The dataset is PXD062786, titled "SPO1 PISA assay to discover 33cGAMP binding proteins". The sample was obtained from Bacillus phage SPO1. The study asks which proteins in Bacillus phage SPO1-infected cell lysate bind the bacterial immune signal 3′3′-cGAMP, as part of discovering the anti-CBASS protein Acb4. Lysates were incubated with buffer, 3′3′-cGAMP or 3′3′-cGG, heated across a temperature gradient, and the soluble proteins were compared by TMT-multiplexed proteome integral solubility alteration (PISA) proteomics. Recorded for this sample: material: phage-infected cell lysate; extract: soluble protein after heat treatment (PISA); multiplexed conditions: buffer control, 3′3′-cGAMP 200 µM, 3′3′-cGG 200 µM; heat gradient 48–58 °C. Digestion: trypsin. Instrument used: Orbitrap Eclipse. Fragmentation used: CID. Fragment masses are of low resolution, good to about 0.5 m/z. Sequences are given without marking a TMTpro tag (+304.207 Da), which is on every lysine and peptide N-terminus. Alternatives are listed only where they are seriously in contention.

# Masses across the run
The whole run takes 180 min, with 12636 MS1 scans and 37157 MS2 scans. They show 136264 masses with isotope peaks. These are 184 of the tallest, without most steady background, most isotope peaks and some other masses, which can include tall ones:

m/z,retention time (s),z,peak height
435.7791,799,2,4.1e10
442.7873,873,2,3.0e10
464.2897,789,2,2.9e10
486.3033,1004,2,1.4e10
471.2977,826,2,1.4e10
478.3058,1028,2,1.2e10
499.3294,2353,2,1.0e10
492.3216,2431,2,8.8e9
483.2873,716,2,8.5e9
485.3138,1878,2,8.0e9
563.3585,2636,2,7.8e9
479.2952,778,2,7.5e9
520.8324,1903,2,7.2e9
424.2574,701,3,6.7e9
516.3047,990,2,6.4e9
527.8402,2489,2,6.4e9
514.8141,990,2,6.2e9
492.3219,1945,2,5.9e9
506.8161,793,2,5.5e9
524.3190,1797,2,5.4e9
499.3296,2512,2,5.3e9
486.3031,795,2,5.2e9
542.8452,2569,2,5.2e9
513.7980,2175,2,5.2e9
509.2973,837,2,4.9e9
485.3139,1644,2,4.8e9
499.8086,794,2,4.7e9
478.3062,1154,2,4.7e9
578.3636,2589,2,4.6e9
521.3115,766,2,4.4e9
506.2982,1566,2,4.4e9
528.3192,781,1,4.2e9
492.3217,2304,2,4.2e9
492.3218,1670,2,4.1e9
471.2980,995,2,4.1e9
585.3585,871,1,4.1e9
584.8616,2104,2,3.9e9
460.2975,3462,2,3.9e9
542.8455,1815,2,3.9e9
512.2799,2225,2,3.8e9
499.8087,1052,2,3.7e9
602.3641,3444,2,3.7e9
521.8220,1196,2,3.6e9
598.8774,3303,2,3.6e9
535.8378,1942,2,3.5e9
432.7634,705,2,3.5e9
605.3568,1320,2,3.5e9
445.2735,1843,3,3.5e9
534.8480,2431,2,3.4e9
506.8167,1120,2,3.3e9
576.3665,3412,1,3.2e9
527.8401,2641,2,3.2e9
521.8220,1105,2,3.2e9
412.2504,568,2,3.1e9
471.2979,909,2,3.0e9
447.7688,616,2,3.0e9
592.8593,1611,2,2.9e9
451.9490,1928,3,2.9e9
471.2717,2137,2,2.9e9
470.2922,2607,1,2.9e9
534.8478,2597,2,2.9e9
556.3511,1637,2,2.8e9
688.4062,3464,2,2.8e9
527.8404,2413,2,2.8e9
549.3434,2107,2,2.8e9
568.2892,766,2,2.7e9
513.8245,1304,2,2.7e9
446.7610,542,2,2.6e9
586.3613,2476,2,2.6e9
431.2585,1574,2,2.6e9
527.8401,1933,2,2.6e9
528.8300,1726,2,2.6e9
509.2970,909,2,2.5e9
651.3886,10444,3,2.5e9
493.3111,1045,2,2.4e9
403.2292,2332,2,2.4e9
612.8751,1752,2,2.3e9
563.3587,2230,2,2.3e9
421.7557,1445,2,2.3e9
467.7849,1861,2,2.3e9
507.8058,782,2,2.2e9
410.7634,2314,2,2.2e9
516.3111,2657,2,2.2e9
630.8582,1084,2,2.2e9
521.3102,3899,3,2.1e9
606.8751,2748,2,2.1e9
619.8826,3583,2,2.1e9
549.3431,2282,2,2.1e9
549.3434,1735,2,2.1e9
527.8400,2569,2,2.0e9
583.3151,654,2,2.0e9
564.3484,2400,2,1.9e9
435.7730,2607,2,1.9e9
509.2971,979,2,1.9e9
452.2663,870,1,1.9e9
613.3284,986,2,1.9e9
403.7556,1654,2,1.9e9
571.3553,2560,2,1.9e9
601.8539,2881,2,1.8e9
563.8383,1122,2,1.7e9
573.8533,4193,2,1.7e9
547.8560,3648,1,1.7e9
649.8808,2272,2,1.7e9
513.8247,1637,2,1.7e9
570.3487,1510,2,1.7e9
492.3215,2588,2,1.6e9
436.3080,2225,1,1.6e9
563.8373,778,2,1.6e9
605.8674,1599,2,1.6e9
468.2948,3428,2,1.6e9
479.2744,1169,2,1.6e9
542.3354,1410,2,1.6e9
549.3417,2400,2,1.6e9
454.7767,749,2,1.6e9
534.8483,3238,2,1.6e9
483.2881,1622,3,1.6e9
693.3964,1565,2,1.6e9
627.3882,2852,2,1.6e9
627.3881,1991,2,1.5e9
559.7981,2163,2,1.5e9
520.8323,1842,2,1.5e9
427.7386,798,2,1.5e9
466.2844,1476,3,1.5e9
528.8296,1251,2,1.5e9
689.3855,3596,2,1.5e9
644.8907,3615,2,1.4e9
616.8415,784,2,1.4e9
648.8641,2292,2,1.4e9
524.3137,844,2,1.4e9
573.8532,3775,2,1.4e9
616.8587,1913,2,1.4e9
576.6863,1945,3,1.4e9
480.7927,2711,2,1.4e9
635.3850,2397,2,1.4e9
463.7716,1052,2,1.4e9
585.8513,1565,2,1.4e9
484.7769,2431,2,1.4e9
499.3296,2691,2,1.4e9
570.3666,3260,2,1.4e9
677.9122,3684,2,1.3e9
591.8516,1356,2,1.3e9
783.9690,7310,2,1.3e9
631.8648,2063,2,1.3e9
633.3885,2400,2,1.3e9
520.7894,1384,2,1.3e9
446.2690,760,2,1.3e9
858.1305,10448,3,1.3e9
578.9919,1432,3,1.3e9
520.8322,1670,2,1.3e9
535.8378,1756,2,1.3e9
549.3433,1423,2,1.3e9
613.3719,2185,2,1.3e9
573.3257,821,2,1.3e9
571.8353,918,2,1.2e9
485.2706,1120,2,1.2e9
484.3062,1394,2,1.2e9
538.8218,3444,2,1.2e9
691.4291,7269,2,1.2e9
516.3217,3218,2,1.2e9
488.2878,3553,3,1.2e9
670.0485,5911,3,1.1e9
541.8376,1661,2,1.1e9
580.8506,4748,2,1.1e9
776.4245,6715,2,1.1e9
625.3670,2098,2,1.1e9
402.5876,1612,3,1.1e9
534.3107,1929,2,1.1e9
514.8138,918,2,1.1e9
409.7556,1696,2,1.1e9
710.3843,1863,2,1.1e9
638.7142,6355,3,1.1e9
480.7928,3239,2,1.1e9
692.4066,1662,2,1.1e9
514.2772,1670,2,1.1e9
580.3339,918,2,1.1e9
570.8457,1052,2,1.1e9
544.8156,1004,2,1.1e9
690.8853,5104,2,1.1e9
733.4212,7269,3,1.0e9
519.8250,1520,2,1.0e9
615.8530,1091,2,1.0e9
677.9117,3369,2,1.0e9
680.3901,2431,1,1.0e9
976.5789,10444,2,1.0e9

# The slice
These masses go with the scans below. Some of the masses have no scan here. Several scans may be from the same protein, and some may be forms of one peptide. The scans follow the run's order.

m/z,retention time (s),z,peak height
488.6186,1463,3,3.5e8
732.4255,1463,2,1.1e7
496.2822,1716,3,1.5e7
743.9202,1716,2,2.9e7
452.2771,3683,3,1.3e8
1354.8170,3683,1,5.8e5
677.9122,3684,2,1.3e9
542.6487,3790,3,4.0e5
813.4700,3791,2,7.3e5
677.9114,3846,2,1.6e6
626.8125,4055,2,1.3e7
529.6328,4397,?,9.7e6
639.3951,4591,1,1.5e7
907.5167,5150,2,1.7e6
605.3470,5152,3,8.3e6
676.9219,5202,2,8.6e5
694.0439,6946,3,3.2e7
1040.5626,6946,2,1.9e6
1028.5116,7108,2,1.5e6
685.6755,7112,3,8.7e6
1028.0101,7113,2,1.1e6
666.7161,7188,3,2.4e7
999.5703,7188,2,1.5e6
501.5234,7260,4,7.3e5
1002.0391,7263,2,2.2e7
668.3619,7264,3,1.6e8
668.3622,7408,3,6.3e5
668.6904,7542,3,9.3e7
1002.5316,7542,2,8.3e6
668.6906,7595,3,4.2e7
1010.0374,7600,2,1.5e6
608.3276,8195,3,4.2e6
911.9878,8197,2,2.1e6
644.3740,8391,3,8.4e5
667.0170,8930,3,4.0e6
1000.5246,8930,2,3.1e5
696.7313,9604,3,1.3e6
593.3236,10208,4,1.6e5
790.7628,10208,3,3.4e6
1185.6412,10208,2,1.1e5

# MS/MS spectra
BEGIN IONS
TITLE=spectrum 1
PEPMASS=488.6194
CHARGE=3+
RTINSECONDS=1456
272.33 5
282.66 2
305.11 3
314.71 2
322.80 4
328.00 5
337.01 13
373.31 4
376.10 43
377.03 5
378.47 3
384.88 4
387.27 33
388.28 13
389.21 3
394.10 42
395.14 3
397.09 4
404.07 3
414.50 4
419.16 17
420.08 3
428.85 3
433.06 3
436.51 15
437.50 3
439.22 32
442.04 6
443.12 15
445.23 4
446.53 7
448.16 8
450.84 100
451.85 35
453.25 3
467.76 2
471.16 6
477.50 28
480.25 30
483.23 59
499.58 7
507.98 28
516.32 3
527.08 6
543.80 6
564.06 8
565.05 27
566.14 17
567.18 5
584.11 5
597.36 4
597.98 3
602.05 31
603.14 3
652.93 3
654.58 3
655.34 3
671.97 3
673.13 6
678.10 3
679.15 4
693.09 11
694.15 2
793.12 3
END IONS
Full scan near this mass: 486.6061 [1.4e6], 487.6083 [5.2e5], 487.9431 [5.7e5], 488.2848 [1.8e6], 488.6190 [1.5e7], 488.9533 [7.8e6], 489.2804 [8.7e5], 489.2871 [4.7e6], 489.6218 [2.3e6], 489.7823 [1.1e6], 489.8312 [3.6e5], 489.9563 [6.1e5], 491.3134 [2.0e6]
Peptide matches:
1. HTENLNK | probable
Assigned peaks:
450.84	y1+
394.10	b4++
451.85	y1+ M+1
565.05	y2+
337.01	b3++
442.04	b1+

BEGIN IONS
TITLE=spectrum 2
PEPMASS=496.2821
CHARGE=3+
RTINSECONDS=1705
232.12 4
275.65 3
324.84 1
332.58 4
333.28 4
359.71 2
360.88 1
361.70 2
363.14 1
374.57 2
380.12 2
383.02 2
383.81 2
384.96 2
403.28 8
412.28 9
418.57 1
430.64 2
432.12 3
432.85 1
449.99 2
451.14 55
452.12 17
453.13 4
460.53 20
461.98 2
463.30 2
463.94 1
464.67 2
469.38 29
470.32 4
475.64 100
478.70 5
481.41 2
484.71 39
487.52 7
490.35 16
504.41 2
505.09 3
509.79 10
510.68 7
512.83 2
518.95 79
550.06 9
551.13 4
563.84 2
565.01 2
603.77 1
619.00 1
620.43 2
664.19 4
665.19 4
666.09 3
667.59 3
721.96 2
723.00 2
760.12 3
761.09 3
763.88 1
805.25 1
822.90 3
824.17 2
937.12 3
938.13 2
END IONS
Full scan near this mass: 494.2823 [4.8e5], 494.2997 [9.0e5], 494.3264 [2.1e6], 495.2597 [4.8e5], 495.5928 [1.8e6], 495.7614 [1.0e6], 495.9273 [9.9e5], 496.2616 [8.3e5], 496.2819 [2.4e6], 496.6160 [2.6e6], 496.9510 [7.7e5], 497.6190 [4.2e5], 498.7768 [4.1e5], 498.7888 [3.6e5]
Peptide matches:
1. SGDTGTNVK | confident
Assigned peaks:
518.95	b8++
451.14	y1+
469.38	b7++
460.53	b7-H2O++ or b7-NH3++
452.12	y1+ M+1
490.35	precursor-H2O+++
509.79	b8-H2O++
550.06	y2+
412.28	b6++
551.13	y2+ M+1
665.19	b4+
664.19	y3+
461.98	y6++

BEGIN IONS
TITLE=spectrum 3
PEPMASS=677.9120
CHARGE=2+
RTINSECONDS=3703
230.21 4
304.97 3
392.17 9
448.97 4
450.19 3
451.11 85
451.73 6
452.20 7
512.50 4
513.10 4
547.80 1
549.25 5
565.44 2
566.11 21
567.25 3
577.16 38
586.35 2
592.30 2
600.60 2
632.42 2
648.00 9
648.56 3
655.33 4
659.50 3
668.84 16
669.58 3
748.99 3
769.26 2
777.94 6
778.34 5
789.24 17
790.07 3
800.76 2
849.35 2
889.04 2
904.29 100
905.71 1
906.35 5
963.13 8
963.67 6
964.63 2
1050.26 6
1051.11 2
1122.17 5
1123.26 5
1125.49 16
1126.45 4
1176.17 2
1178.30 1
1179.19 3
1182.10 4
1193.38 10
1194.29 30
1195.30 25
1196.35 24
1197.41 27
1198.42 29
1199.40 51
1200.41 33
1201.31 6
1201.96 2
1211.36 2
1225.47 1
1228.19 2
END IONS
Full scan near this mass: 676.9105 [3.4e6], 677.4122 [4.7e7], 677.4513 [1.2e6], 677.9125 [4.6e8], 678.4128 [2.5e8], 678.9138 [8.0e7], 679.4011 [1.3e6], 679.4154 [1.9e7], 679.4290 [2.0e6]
Peptide matches:
1. SGQVLDK | probable
Assigned peaks:
904.29	b6+
451.11	y1+
577.16	b3+
566.11	y2+
789.24	b5+
668.84	precursor-H2O++
392.17	b1+
963.13	y6+
778.34	y4+
906.35	y5+
448.97	b2+
790.07	b5+ M+1
567.25	y2+ M+1

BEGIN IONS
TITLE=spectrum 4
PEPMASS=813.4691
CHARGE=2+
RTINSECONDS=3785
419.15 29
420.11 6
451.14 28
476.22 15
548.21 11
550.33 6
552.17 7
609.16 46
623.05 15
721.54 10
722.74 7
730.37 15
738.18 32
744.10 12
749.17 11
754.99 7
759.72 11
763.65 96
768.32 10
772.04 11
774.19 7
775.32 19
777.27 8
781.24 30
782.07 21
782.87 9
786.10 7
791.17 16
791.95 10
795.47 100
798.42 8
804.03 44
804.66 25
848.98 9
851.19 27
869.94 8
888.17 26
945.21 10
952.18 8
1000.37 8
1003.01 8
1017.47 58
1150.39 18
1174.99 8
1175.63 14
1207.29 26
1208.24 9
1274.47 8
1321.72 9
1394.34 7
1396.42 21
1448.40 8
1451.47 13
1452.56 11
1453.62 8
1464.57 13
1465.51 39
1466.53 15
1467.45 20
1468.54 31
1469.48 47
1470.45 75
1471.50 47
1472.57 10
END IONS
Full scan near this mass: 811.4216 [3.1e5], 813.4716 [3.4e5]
Peptide matches:
1. NGPTTLEGTK | confident
Assigned peaks:
1017.47	b7+
609.16	y3+
804.03	precursor-H2O++
738.18	y4+
419.15	b1+
451.14	y1+
851.19	y5+
1207.29	y9+
888.17	b6+
775.32	b5+
1150.39	y8+
476.22	b2+
1208.24	y9+ M+1
952.18	y6+
1000.37	b7-NH3+
552.17	y2+
420.11	b1+ M+1

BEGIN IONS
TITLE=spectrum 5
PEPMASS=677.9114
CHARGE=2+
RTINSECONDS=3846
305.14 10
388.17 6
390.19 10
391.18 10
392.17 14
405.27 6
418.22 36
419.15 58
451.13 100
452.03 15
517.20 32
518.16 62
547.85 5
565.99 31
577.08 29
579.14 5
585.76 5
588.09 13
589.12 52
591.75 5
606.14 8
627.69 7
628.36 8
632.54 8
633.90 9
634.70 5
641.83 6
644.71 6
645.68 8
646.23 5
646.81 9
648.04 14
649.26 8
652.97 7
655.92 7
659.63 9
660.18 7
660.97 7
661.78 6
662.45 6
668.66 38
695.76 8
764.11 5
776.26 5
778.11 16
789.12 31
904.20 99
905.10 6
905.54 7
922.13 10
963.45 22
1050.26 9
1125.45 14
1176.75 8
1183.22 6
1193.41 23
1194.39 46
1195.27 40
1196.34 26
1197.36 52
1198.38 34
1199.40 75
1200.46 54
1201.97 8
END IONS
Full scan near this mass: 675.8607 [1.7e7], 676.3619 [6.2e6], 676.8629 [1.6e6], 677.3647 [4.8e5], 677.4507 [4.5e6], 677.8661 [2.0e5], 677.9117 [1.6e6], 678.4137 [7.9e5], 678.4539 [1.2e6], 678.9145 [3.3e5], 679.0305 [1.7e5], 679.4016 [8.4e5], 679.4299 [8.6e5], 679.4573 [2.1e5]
Same precursor as scan 3, but 2 min later. The peaks in common include that scan's b1+, b3+, b5+, b6+, y1+, y2+, y4+ and y6+.
Peptide matches:
1. SGQVLDK | likely
Assigned peaks:
451.13	y1+
904.20	b6+
668.66	precursor-H2O++
789.12	b5+
565.99	y2+
577.08	b3+
963.45	y6+
778.11	y4+
452.03	y1+ M+1
392.17	b1+
905.10	b6+ M+1

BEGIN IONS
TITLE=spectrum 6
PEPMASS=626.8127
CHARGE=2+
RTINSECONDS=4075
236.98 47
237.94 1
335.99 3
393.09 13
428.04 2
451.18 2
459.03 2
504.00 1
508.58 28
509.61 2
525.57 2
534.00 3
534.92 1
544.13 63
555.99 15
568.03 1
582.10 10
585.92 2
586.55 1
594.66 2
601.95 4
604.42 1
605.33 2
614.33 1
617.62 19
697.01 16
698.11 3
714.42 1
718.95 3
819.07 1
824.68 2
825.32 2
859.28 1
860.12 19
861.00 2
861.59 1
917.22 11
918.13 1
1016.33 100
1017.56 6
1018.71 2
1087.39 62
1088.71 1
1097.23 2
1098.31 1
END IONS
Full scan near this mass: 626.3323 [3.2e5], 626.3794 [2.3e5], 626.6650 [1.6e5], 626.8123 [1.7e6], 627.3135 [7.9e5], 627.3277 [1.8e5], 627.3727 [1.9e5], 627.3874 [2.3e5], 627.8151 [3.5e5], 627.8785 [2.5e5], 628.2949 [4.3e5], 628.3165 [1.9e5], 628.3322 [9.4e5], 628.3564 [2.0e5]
Peptide matches:
1. GATYYGVAM[Oxidation] | confident
Assigned peaks:
1016.33	b7+
1087.39	b8+
236.98	y2+
617.62	precursor-H2O++
860.12	b5+
697.01	b4+
555.99	y5+
393.09	y4+
917.22	b6+
534.00	b3+
718.95	y6+
335.99	y3+
698.11	b4+ M+1
861.00	b5+ M+1
534.92	b3+ M+1
918.13	b6+ M+1

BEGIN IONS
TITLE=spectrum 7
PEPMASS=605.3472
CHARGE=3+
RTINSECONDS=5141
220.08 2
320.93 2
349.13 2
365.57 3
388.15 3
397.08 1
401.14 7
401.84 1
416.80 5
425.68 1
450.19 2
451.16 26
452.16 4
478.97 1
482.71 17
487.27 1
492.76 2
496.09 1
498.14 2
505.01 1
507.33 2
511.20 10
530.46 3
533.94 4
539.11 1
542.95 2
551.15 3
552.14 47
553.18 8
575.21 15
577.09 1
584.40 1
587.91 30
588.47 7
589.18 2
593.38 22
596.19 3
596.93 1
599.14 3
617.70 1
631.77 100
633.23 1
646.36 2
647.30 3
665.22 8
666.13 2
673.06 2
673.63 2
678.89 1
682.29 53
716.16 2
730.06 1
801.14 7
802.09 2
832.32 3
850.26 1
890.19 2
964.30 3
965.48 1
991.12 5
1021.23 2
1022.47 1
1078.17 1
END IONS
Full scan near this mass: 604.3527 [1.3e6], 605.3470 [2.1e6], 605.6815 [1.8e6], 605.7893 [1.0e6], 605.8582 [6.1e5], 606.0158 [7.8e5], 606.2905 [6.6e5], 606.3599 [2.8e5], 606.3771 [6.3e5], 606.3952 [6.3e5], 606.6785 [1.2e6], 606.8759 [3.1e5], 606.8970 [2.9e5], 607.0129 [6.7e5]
Peptide matches:
1. EAPQAYGQLTK | confident
Assigned peaks:
631.77	b9++
682.29	b10++
552.14	y2+
451.16	y1+
482.71	b6++
575.21	b8++
511.20	b7++
553.18	y2+ M+1
665.22	y3+
401.14	b5++
801.14	b5+
452.16	y1+ M+1
647.30	y3-H2O+
964.30	b6+
832.32	y5-H2O+
507.33	y6++
498.14	y6-H2O++
802.09	b5+ M+1
666.13	y3+ M+1
965.48	b6+ M+1

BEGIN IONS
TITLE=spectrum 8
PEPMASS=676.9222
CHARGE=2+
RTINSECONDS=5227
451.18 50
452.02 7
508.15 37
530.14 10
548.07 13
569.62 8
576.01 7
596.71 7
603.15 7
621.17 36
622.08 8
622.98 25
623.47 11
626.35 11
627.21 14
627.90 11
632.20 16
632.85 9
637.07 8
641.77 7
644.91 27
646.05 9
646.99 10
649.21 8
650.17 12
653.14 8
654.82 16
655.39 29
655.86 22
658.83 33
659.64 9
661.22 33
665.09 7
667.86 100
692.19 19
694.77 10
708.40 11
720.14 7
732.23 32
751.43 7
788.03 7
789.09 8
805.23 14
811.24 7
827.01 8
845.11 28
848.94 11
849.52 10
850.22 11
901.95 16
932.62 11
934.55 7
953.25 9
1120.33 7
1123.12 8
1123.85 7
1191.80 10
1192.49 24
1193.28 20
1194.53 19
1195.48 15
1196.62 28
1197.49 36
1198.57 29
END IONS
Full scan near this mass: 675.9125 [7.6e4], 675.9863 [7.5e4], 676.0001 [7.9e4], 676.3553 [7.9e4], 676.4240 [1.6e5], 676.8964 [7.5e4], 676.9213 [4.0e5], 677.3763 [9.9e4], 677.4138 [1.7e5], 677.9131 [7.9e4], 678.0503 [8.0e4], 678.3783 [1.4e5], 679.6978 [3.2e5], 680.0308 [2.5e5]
Peptide matches:
1. NELAIGK | probable
2. ENIAIGK | unlikely
Assigned peaks (top candidate):
667.86	precursor-H2O++
451.18	y1+
508.15	y2+
621.17	y3+
661.22	b3+
732.23	b4+
845.11	b5+
692.19	y4+
805.23	y5+
548.07	b2+
530.14	b2-H2O+
622.08	y3+ M+1
934.55	y6+
452.02	y1+ M+1
603.15	y3-H2O+

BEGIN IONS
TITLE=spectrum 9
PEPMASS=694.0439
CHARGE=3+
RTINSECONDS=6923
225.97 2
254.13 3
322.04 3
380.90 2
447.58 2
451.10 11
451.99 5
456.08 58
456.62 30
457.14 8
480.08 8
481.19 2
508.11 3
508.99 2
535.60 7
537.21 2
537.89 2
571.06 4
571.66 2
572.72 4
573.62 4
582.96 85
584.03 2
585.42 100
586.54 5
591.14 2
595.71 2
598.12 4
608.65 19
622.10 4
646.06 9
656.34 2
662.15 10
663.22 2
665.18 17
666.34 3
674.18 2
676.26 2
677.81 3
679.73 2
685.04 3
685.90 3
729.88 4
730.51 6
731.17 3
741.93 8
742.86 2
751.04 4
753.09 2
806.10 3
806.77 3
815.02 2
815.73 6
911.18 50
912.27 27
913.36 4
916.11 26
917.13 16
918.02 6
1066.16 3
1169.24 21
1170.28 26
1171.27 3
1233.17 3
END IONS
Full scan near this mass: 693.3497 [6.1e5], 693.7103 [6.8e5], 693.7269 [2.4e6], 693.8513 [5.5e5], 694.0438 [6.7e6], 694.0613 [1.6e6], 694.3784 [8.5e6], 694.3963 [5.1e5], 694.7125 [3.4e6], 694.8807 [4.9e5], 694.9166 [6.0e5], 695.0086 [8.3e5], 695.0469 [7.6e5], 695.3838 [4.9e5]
Peptide matches:
1. GDNVPEPGVPESFK | probable
Assigned peaks:
585.42	b9++
582.96	y8++
456.08	y5++
911.18	y5+
912.27	y5+ M+1
916.11	b6+
1169.24	b9+
917.13	b6+ M+1
451.10	y1+
662.15	a4+
535.60	b8++
598.12	y2+
685.04	y3+
591.14	b3+
225.97	y1++

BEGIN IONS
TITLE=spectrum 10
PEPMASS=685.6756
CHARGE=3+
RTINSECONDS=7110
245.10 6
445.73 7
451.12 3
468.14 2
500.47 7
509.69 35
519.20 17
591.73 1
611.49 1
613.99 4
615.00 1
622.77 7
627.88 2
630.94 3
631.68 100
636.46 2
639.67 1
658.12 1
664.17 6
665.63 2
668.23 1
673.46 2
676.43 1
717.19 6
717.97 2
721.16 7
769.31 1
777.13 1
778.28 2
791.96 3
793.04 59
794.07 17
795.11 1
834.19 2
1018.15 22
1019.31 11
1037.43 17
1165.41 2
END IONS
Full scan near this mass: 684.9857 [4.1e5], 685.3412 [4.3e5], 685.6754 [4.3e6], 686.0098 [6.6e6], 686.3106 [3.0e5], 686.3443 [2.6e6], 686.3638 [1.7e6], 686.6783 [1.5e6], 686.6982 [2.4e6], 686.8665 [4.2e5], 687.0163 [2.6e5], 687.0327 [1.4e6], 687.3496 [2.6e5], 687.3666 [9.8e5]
Peptide matches:
1. YPDLPM[Oxidation]PSGYNPVER | confident
Assigned peaks:
631.68	y11++
793.04	b4+
509.69	y9++
1018.15	y9+
794.07	b4+ M+1
519.20	b6++
1037.43	b6+
721.16	b10++
622.77	y11-H2O++
500.47	y9-H2O++
613.99	y5+
834.19	y7+
468.14	b1+
1165.41	y10+
615.00	y5+ M+1

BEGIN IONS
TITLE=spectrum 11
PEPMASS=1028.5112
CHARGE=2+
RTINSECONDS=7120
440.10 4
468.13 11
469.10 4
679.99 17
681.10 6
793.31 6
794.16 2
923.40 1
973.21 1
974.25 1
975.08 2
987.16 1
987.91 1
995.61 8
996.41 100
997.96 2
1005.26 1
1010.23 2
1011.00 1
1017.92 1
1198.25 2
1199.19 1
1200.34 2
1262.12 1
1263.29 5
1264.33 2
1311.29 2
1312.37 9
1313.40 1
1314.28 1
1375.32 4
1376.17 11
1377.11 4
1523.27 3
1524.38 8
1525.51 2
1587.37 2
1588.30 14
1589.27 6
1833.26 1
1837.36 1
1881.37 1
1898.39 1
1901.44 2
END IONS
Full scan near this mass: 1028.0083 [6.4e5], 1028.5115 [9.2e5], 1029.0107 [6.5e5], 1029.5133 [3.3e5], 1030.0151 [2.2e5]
Peptide matches:
1. YPDLPM[Oxidation]PSGYNPVER as its M+1 isotope | unlikely
Assigned peaks:
679.99	b3+
468.13	b1+
681.10	b3+ M+1
793.31	b4+
469.10	b1+ M+1
1375.32	y12+
440.10	a1+
1587.37	y14+
794.16	b4+ M+1

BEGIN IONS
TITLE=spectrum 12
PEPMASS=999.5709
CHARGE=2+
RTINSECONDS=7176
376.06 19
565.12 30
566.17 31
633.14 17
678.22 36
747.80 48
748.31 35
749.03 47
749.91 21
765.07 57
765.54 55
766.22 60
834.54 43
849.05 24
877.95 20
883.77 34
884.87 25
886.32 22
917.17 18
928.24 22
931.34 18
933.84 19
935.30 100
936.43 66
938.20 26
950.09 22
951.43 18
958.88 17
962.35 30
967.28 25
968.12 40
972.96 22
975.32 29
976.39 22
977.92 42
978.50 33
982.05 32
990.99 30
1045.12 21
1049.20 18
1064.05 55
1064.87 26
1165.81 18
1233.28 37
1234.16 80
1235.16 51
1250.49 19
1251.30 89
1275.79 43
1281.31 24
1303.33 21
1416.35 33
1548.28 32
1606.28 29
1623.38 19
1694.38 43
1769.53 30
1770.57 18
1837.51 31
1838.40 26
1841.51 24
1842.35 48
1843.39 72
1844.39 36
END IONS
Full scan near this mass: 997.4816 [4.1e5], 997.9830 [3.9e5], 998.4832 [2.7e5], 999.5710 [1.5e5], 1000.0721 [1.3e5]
Peptide matches:
1. AQEDTTLGLSINK | probable
From: Gp34.21 (34.21, B6V2T8)
Assigned peaks:
935.30	y6+
936.43	y6+ M+1
765.07	y4+
747.80	y11++
678.22	y3+
748.31	b4+
565.12	y2+
849.05	b5+
1250.49	y9+
376.06	b1+
633.14	b3+

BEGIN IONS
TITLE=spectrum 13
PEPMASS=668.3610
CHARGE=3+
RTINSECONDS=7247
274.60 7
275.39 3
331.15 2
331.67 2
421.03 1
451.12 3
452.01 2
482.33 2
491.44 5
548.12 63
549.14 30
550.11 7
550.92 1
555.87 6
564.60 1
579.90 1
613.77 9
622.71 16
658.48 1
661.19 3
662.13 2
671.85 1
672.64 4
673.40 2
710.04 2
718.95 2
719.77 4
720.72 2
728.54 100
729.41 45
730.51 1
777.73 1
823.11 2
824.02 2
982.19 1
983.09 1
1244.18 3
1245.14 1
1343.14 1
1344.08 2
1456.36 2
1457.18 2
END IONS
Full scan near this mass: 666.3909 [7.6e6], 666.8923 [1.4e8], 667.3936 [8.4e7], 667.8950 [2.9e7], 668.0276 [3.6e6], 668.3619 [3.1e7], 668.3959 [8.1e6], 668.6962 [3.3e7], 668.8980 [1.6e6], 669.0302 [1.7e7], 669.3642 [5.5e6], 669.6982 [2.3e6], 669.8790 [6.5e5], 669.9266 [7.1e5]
Peptide matches:
1. M[Oxidation]QENGTFDVLPK | confident
Assigned peaks:
728.54	b10++
548.12	y2+
549.14	y2+ M+1
622.71	b8++
613.77	b8-NH3++ or b8-H2O++
274.60	y2++
491.44	b6++
661.19	y3+
451.12	y1+
331.15	y3++
662.13	y3+ M+1

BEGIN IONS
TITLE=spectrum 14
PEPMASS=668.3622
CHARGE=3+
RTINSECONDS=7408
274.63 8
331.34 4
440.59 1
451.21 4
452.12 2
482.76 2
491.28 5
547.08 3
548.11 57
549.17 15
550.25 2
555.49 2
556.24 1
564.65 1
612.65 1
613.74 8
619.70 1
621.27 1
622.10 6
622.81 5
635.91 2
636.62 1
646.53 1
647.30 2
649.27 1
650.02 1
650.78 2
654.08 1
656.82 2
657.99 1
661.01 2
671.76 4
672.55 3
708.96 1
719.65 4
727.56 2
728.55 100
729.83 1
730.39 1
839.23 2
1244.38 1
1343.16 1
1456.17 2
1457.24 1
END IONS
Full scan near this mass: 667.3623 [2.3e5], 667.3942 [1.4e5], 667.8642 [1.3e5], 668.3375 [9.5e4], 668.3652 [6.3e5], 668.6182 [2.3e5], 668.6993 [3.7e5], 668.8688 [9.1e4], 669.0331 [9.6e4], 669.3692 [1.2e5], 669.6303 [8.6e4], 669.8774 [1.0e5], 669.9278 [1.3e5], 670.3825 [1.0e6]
The same precursor as scan 13, but 3 min later. Shared peaks include scan 13's b6++, b10++, y1+, y2+, y2++ and y3++.
Peptide matches:
1. M[Oxidation]QENGTFDVLPK | probable
Assigned peaks:
728.55	b10++
548.11	y2+
549.17	y2+ M+1
274.63	y2++
622.10	b8++
491.28	b6++
671.76	b9++
331.34	y3++
451.21	y1+
555.49	b7-H2O++

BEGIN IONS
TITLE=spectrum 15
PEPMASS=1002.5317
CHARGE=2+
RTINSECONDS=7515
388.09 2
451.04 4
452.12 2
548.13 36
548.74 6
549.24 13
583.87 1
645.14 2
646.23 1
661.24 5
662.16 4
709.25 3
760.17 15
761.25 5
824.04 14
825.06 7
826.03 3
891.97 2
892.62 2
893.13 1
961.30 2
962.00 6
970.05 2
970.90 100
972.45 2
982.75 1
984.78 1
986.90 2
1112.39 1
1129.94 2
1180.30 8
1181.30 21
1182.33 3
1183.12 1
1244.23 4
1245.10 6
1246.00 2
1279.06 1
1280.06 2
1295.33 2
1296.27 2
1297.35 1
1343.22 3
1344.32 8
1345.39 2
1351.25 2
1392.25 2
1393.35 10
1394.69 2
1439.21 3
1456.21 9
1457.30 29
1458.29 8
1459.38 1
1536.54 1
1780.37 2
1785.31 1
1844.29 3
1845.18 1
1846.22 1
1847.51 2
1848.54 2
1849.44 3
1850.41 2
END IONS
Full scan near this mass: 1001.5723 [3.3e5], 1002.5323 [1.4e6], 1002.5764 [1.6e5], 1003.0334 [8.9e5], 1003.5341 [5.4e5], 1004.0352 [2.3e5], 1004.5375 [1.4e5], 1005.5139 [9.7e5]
Relative to scan 13, the neutral mass is about 0.99 Da heavier. Recurring here: that scan's y1+, y2+ and y3+.
Peptide matches:
1. M[Oxidation]QEN[Deamidated]GTFDVLPK | confident
Assigned peaks:
548.13	y2+
760.17	y4+
824.04	b4+
1456.21	b10+
1180.30	y8+
825.06	b4+ M+1
761.25	y4+ M+1
661.24	y3+
1244.23	b8+
451.04	y1+
709.25	b3+
1439.21	b10-NH3+
1343.22	b9+

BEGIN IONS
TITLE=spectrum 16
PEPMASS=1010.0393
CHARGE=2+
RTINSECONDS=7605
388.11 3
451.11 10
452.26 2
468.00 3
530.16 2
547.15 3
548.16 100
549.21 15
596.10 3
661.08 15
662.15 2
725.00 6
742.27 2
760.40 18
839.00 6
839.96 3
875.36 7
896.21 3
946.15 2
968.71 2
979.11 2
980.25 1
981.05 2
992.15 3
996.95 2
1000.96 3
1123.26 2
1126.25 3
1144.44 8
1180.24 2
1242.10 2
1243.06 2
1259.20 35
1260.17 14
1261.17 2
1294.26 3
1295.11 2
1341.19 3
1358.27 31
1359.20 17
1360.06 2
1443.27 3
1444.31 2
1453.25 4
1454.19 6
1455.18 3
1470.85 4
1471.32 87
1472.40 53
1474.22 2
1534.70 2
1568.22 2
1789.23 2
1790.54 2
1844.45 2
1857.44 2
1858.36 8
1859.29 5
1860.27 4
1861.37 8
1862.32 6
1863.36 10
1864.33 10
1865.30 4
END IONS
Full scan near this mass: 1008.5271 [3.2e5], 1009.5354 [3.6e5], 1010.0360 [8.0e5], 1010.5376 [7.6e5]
Relative to scan 13, this peptide measures about 16.00 Da heavier. Recurring here: scan 13's y1+, y2+ and y3+.
Peptide matches:
1. M[Dioxidation]QENGTFDVLPK | probable
Assigned peaks:
548.16	y2+
1471.32	b10+
1472.40	b10+ M+1
1259.20	b8+
1358.27	b9+
760.40	y4+
1359.20	b9+ M+1
549.21	y2+ M+1
661.08	y3+
1260.17	b8+ M+1
451.11	y1+
1144.44	b7+
875.36	y5+
725.00	b3+
839.00	b4+
1454.19	b10-NH3+
1453.25	b10-H2O+
1000.96	precursor-H2O++
839.96	b4+ M+1
596.10	b2+
1126.25	b7-H2O+
1341.19	b9-NH3+
1455.18	b10-NH3+ M+1
468.00	b1+
1294.26	y9+
896.21	b5+
979.11	b6-H2O+
1242.10	b8-NH3+
662.15	y3+ M+1
530.16	y2-H2O+
1180.24	y8+
452.26	y1+ M+1
1295.11	y9+ M+1
1243.06	b8-NH3+ M+1

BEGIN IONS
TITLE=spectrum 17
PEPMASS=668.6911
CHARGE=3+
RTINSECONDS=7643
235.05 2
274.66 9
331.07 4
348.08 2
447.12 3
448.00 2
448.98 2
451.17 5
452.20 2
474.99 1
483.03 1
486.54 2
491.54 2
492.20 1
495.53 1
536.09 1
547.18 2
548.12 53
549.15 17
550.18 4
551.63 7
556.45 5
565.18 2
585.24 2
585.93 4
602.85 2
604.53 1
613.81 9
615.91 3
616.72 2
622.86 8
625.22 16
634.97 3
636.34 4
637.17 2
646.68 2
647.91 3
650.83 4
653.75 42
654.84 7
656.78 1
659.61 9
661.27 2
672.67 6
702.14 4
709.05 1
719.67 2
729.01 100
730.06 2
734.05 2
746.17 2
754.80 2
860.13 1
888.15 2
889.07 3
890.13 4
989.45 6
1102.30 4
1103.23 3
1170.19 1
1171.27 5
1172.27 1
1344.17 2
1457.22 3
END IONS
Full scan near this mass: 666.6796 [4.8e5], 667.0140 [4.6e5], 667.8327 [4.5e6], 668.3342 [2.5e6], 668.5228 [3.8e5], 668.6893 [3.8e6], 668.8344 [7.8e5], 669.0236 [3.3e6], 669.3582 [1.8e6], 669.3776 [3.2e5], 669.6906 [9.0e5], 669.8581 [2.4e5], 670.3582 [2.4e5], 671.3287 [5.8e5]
Peptide matches:
1. M[Oxidation]QEN[Deamidated]GTFDVLPK | unlikely
Assigned peaks:
729.01	b10++
548.12	y2+
549.15	y2+ M+1
274.66	y2++
613.81	b8-H2O++
622.86	b8++
556.45	b7-H2O++
451.17	y1+
661.27	y3+

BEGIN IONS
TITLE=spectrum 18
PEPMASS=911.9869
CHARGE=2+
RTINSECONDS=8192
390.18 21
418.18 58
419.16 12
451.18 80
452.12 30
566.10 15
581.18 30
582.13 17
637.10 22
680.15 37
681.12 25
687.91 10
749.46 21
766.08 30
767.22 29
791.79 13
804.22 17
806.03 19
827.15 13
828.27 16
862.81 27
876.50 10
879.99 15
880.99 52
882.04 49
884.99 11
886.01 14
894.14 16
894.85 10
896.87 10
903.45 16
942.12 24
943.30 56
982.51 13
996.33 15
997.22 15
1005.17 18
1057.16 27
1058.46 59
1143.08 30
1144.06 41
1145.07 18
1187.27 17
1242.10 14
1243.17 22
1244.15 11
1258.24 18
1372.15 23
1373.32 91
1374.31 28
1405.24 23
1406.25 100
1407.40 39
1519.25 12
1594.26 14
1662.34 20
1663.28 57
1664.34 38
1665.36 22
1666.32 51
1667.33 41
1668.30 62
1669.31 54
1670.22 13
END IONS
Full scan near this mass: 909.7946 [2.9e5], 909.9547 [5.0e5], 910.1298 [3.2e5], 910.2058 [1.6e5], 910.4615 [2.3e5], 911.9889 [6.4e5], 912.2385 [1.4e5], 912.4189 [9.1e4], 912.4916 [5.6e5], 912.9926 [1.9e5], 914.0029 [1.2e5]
Peptide matches:
1. IYVFDDEADK | confident
Assigned peaks:
451.18	y1+
418.18	b1+
880.99	y5+
680.15	b3+
766.08	y4+
581.18	b2+
452.12	y1+ M+1
1143.08	y7+
1057.16	b6+
942.12	b5+
1405.24	y9+
637.10	y3+
390.18	a1+
996.33	y6+
566.10	y2+
827.15	b4+
419.16	b1+ M+1

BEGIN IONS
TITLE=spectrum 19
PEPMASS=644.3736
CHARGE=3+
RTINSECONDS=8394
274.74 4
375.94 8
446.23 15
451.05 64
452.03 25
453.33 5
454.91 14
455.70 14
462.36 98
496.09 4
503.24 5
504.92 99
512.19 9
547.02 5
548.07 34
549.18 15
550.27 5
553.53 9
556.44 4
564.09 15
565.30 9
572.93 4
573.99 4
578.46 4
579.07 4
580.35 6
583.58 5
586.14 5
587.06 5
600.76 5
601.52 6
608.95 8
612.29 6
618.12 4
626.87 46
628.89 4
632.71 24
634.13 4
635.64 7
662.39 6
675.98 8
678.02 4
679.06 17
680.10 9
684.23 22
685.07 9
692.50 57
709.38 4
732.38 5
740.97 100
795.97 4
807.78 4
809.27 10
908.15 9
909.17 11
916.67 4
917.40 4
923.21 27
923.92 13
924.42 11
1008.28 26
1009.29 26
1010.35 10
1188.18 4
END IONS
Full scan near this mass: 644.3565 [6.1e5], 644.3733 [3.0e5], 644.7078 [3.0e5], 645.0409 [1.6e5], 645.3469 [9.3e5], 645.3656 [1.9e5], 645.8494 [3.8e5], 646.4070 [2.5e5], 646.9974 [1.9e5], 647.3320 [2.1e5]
Peptide matches:
1. QYVTIVPDYPK | probable
Assigned peaks:
740.97	b10++
504.92	b6++
462.36	y5++
451.05	y1+
692.50	b9++
548.07	y2+
923.21	y5+
1008.28	b6+
452.03	y1+ M+1
446.23	b5-H2O++
549.18	y2+ M+1
454.91	b5++
909.17	b5+
809.27	y4-NH3+
512.19	y6++
553.53	b7++
678.02	b3-NH3+
579.07	b2-NH3+

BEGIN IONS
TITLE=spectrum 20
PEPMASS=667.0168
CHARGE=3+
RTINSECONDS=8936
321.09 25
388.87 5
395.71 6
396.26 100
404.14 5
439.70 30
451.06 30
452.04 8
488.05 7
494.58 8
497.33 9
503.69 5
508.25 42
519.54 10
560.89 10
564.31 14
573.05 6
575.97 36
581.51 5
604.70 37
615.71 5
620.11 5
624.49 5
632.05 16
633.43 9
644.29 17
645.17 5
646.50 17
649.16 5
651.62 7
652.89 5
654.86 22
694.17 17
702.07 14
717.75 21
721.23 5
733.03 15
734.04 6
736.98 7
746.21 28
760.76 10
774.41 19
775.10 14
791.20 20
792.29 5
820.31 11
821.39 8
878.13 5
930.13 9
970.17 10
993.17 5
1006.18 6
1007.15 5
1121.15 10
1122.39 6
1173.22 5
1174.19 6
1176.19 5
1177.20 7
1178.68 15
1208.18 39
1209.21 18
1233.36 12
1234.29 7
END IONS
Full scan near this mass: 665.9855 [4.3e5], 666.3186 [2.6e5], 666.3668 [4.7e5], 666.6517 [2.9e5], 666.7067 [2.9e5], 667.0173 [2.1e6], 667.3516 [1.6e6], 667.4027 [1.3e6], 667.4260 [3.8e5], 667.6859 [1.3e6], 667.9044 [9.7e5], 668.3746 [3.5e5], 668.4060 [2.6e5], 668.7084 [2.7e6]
Peptide matches:
1. EGEISWDSPWGK | confident
Assigned peaks:
396.26	y4++
508.25	y2+
1208.18	b8+
604.70	b8++
451.06	y1+
439.70	y5++
791.20	y4+
1209.21	b8+ M+1
644.29	b9-H2O++
694.17	y3+
733.03	b4+
820.31	b5+
560.89	b7++
1121.15	b7+
633.43	y8++
497.33	y6++
494.58	b6-H2O++
452.04	y1+ M+1
488.05	y6-H2O++
734.04	b4+ M+1
1006.18	b6+
993.17	y6+
503.69	b6++
620.11	b3+
792.29	y4+ M+1
878.13	y5+

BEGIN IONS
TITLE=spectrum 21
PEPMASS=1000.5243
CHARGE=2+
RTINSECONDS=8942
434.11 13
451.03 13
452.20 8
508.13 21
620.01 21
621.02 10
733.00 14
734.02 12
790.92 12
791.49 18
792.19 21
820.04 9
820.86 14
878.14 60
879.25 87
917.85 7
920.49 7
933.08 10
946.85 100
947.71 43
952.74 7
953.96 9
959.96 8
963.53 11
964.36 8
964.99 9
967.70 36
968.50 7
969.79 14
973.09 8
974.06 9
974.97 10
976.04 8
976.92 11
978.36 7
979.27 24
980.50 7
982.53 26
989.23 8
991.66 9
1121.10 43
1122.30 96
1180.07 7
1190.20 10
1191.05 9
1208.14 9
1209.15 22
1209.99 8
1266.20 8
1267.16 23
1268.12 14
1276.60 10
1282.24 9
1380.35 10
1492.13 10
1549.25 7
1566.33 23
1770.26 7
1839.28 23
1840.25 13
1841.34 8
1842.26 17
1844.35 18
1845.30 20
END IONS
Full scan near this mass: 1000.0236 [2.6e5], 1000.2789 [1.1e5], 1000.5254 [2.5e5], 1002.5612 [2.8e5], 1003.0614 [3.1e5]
Peptide matches:
1. EGEISWDSPWGK as its M+1 isotope | confident
Assigned peaks:
878.14	y5+
1121.10	b7+
620.01	b3+
508.13	y2+
792.19	a5+
791.49	y4+
733.00	b4+
434.11	b1+
451.03	y1+
1190.20	b8-H2O+
621.02	b3+ M+1
1208.14	b8+
1191.05	b8-H2O+ M+1
820.04	b5+
1266.20	y8+
978.36	a6+

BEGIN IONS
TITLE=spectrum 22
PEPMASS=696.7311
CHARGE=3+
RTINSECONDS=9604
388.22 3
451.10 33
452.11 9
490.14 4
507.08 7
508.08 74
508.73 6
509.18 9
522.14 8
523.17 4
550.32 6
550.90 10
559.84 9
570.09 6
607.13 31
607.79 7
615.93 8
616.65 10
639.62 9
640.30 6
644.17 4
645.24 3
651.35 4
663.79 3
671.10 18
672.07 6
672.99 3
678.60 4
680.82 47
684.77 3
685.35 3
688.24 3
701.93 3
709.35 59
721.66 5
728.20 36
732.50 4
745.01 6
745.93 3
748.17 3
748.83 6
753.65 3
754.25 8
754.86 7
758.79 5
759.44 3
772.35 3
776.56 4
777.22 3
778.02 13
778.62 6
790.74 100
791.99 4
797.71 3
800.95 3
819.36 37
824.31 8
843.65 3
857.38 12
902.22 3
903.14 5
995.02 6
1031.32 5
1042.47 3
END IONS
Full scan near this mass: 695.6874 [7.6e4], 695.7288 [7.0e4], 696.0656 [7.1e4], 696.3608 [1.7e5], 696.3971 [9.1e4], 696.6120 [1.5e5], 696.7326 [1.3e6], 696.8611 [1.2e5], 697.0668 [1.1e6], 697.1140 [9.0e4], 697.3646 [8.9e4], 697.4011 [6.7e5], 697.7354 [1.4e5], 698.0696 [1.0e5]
Peptide matches:
1. AAIQLTESLEGYGK | confident
Assigned peaks:
790.74	b12++
508.08	y2+
709.35	b11++
680.82	b10++
819.36	b13++
728.20	y4+
451.10	y1+
607.13	b9-H2O++
671.10	y3+
857.38	y5+
550.90	b8-H2O++
616.65	b9++
559.84	b8++
452.11	y1+ M+1
672.07	y3+ M+1
1031.32	b7+
644.17	y9++
688.24	b4+

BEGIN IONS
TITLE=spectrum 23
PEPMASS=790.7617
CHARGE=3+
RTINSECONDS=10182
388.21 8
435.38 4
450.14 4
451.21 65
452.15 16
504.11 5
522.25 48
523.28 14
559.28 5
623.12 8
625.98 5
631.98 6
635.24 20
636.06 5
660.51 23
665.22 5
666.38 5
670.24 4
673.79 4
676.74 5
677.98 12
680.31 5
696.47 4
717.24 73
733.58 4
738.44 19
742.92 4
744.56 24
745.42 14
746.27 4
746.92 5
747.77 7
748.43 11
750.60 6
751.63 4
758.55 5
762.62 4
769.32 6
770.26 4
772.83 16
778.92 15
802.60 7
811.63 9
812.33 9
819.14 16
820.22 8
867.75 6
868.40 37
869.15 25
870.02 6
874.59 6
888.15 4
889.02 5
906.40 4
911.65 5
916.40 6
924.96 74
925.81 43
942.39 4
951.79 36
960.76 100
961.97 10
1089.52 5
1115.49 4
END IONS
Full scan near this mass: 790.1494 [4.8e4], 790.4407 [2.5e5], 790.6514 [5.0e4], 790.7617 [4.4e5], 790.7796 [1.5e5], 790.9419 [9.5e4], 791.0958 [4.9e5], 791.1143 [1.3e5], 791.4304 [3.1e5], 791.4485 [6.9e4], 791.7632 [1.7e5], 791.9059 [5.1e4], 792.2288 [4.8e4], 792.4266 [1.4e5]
Peptide matches:
1. M[Oxidation]YDIVTEGTYEIIAK | probable
Assigned peaks:
960.76	b14++
924.96	b13++
451.21	y1+
522.25	y2+
868.40	b12++
635.24	y3+
738.44	b10-H2O++
523.28	y2+ M+1
748.43	y4+
636.06	y3+ M+1
942.39	b5+

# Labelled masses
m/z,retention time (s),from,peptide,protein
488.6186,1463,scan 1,HTENLNK,-
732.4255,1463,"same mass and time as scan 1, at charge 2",HTENLNK,-
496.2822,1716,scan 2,SGDTGTNVK,-
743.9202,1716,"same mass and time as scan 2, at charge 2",SGDTGTNVK,-
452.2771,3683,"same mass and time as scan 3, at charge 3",SGQVLDK,-
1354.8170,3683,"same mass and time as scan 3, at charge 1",SGQVLDK,-
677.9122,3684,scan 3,SGQVLDK,-
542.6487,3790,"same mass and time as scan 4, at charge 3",NGPTTLEGTK,-
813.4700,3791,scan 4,NGPTTLEGTK,-
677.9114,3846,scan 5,SGQVLDK (uncertain),-
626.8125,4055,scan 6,GATYYGVAM[Oxidation],-
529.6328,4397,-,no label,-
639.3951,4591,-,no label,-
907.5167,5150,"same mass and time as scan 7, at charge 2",EAPQAYGQLTK,-
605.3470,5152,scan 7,EAPQAYGQLTK,-
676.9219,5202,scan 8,NELAIGK,-
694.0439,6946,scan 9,GDNVPEPGVPESFK,-
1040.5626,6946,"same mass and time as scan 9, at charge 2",GDNVPEPGVPESFK,-
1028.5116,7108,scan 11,YPDLPM[Oxidation]PSGYNPVER as its M+1 isotope (only a guess),-
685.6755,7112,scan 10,YPDLPM[Oxidation]PSGYNPVER,-
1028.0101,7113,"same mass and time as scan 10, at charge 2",YPDLPM[Oxidation]PSGYNPVER,-
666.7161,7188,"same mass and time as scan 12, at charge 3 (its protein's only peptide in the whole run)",AQEDTTLGLSINK,Gp34.21 (B6V2T8) (rests on one peptide)
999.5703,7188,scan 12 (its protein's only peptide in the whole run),AQEDTTLGLSINK,Gp34.21 (B6V2T8) (rests on one peptide)
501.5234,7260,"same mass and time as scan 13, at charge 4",M[Oxidation]QENGTFDVLPK,-
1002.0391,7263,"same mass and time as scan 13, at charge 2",M[Oxidation]QENGTFDVLPK,-
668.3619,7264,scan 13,M[Oxidation]QENGTFDVLPK,-
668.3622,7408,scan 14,M[Oxidation]QENGTFDVLPK,-
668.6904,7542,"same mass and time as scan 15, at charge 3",M[Oxidation]QEN[Deamidated]GTFDVLPK,-
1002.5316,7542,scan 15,M[Oxidation]QEN[Deamidated]GTFDVLPK,-
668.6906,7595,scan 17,M[Oxidation]QEN[Deamidated]GTFDVLPK (only a guess),-
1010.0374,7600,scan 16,M[Dioxidation]QENGTFDVLPK,-
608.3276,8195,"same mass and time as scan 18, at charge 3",IYVFDDEADK,-
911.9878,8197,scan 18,IYVFDDEADK,-
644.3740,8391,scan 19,QYVTIVPDYPK,-
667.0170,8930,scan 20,EGEISWDSPWGK,-
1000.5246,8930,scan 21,EGEISWDSPWGK as its M+1 isotope,-
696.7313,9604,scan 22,AAIQLTESLEGYGK,-
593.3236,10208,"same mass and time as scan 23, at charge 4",M[Oxidation]YDIVTEGTYEIIAK,-
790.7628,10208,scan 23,M[Oxidation]YDIVTEGTYEIIAK,-
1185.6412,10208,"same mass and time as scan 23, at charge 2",M[Oxidation]YDIVTEGTYEIIAK,-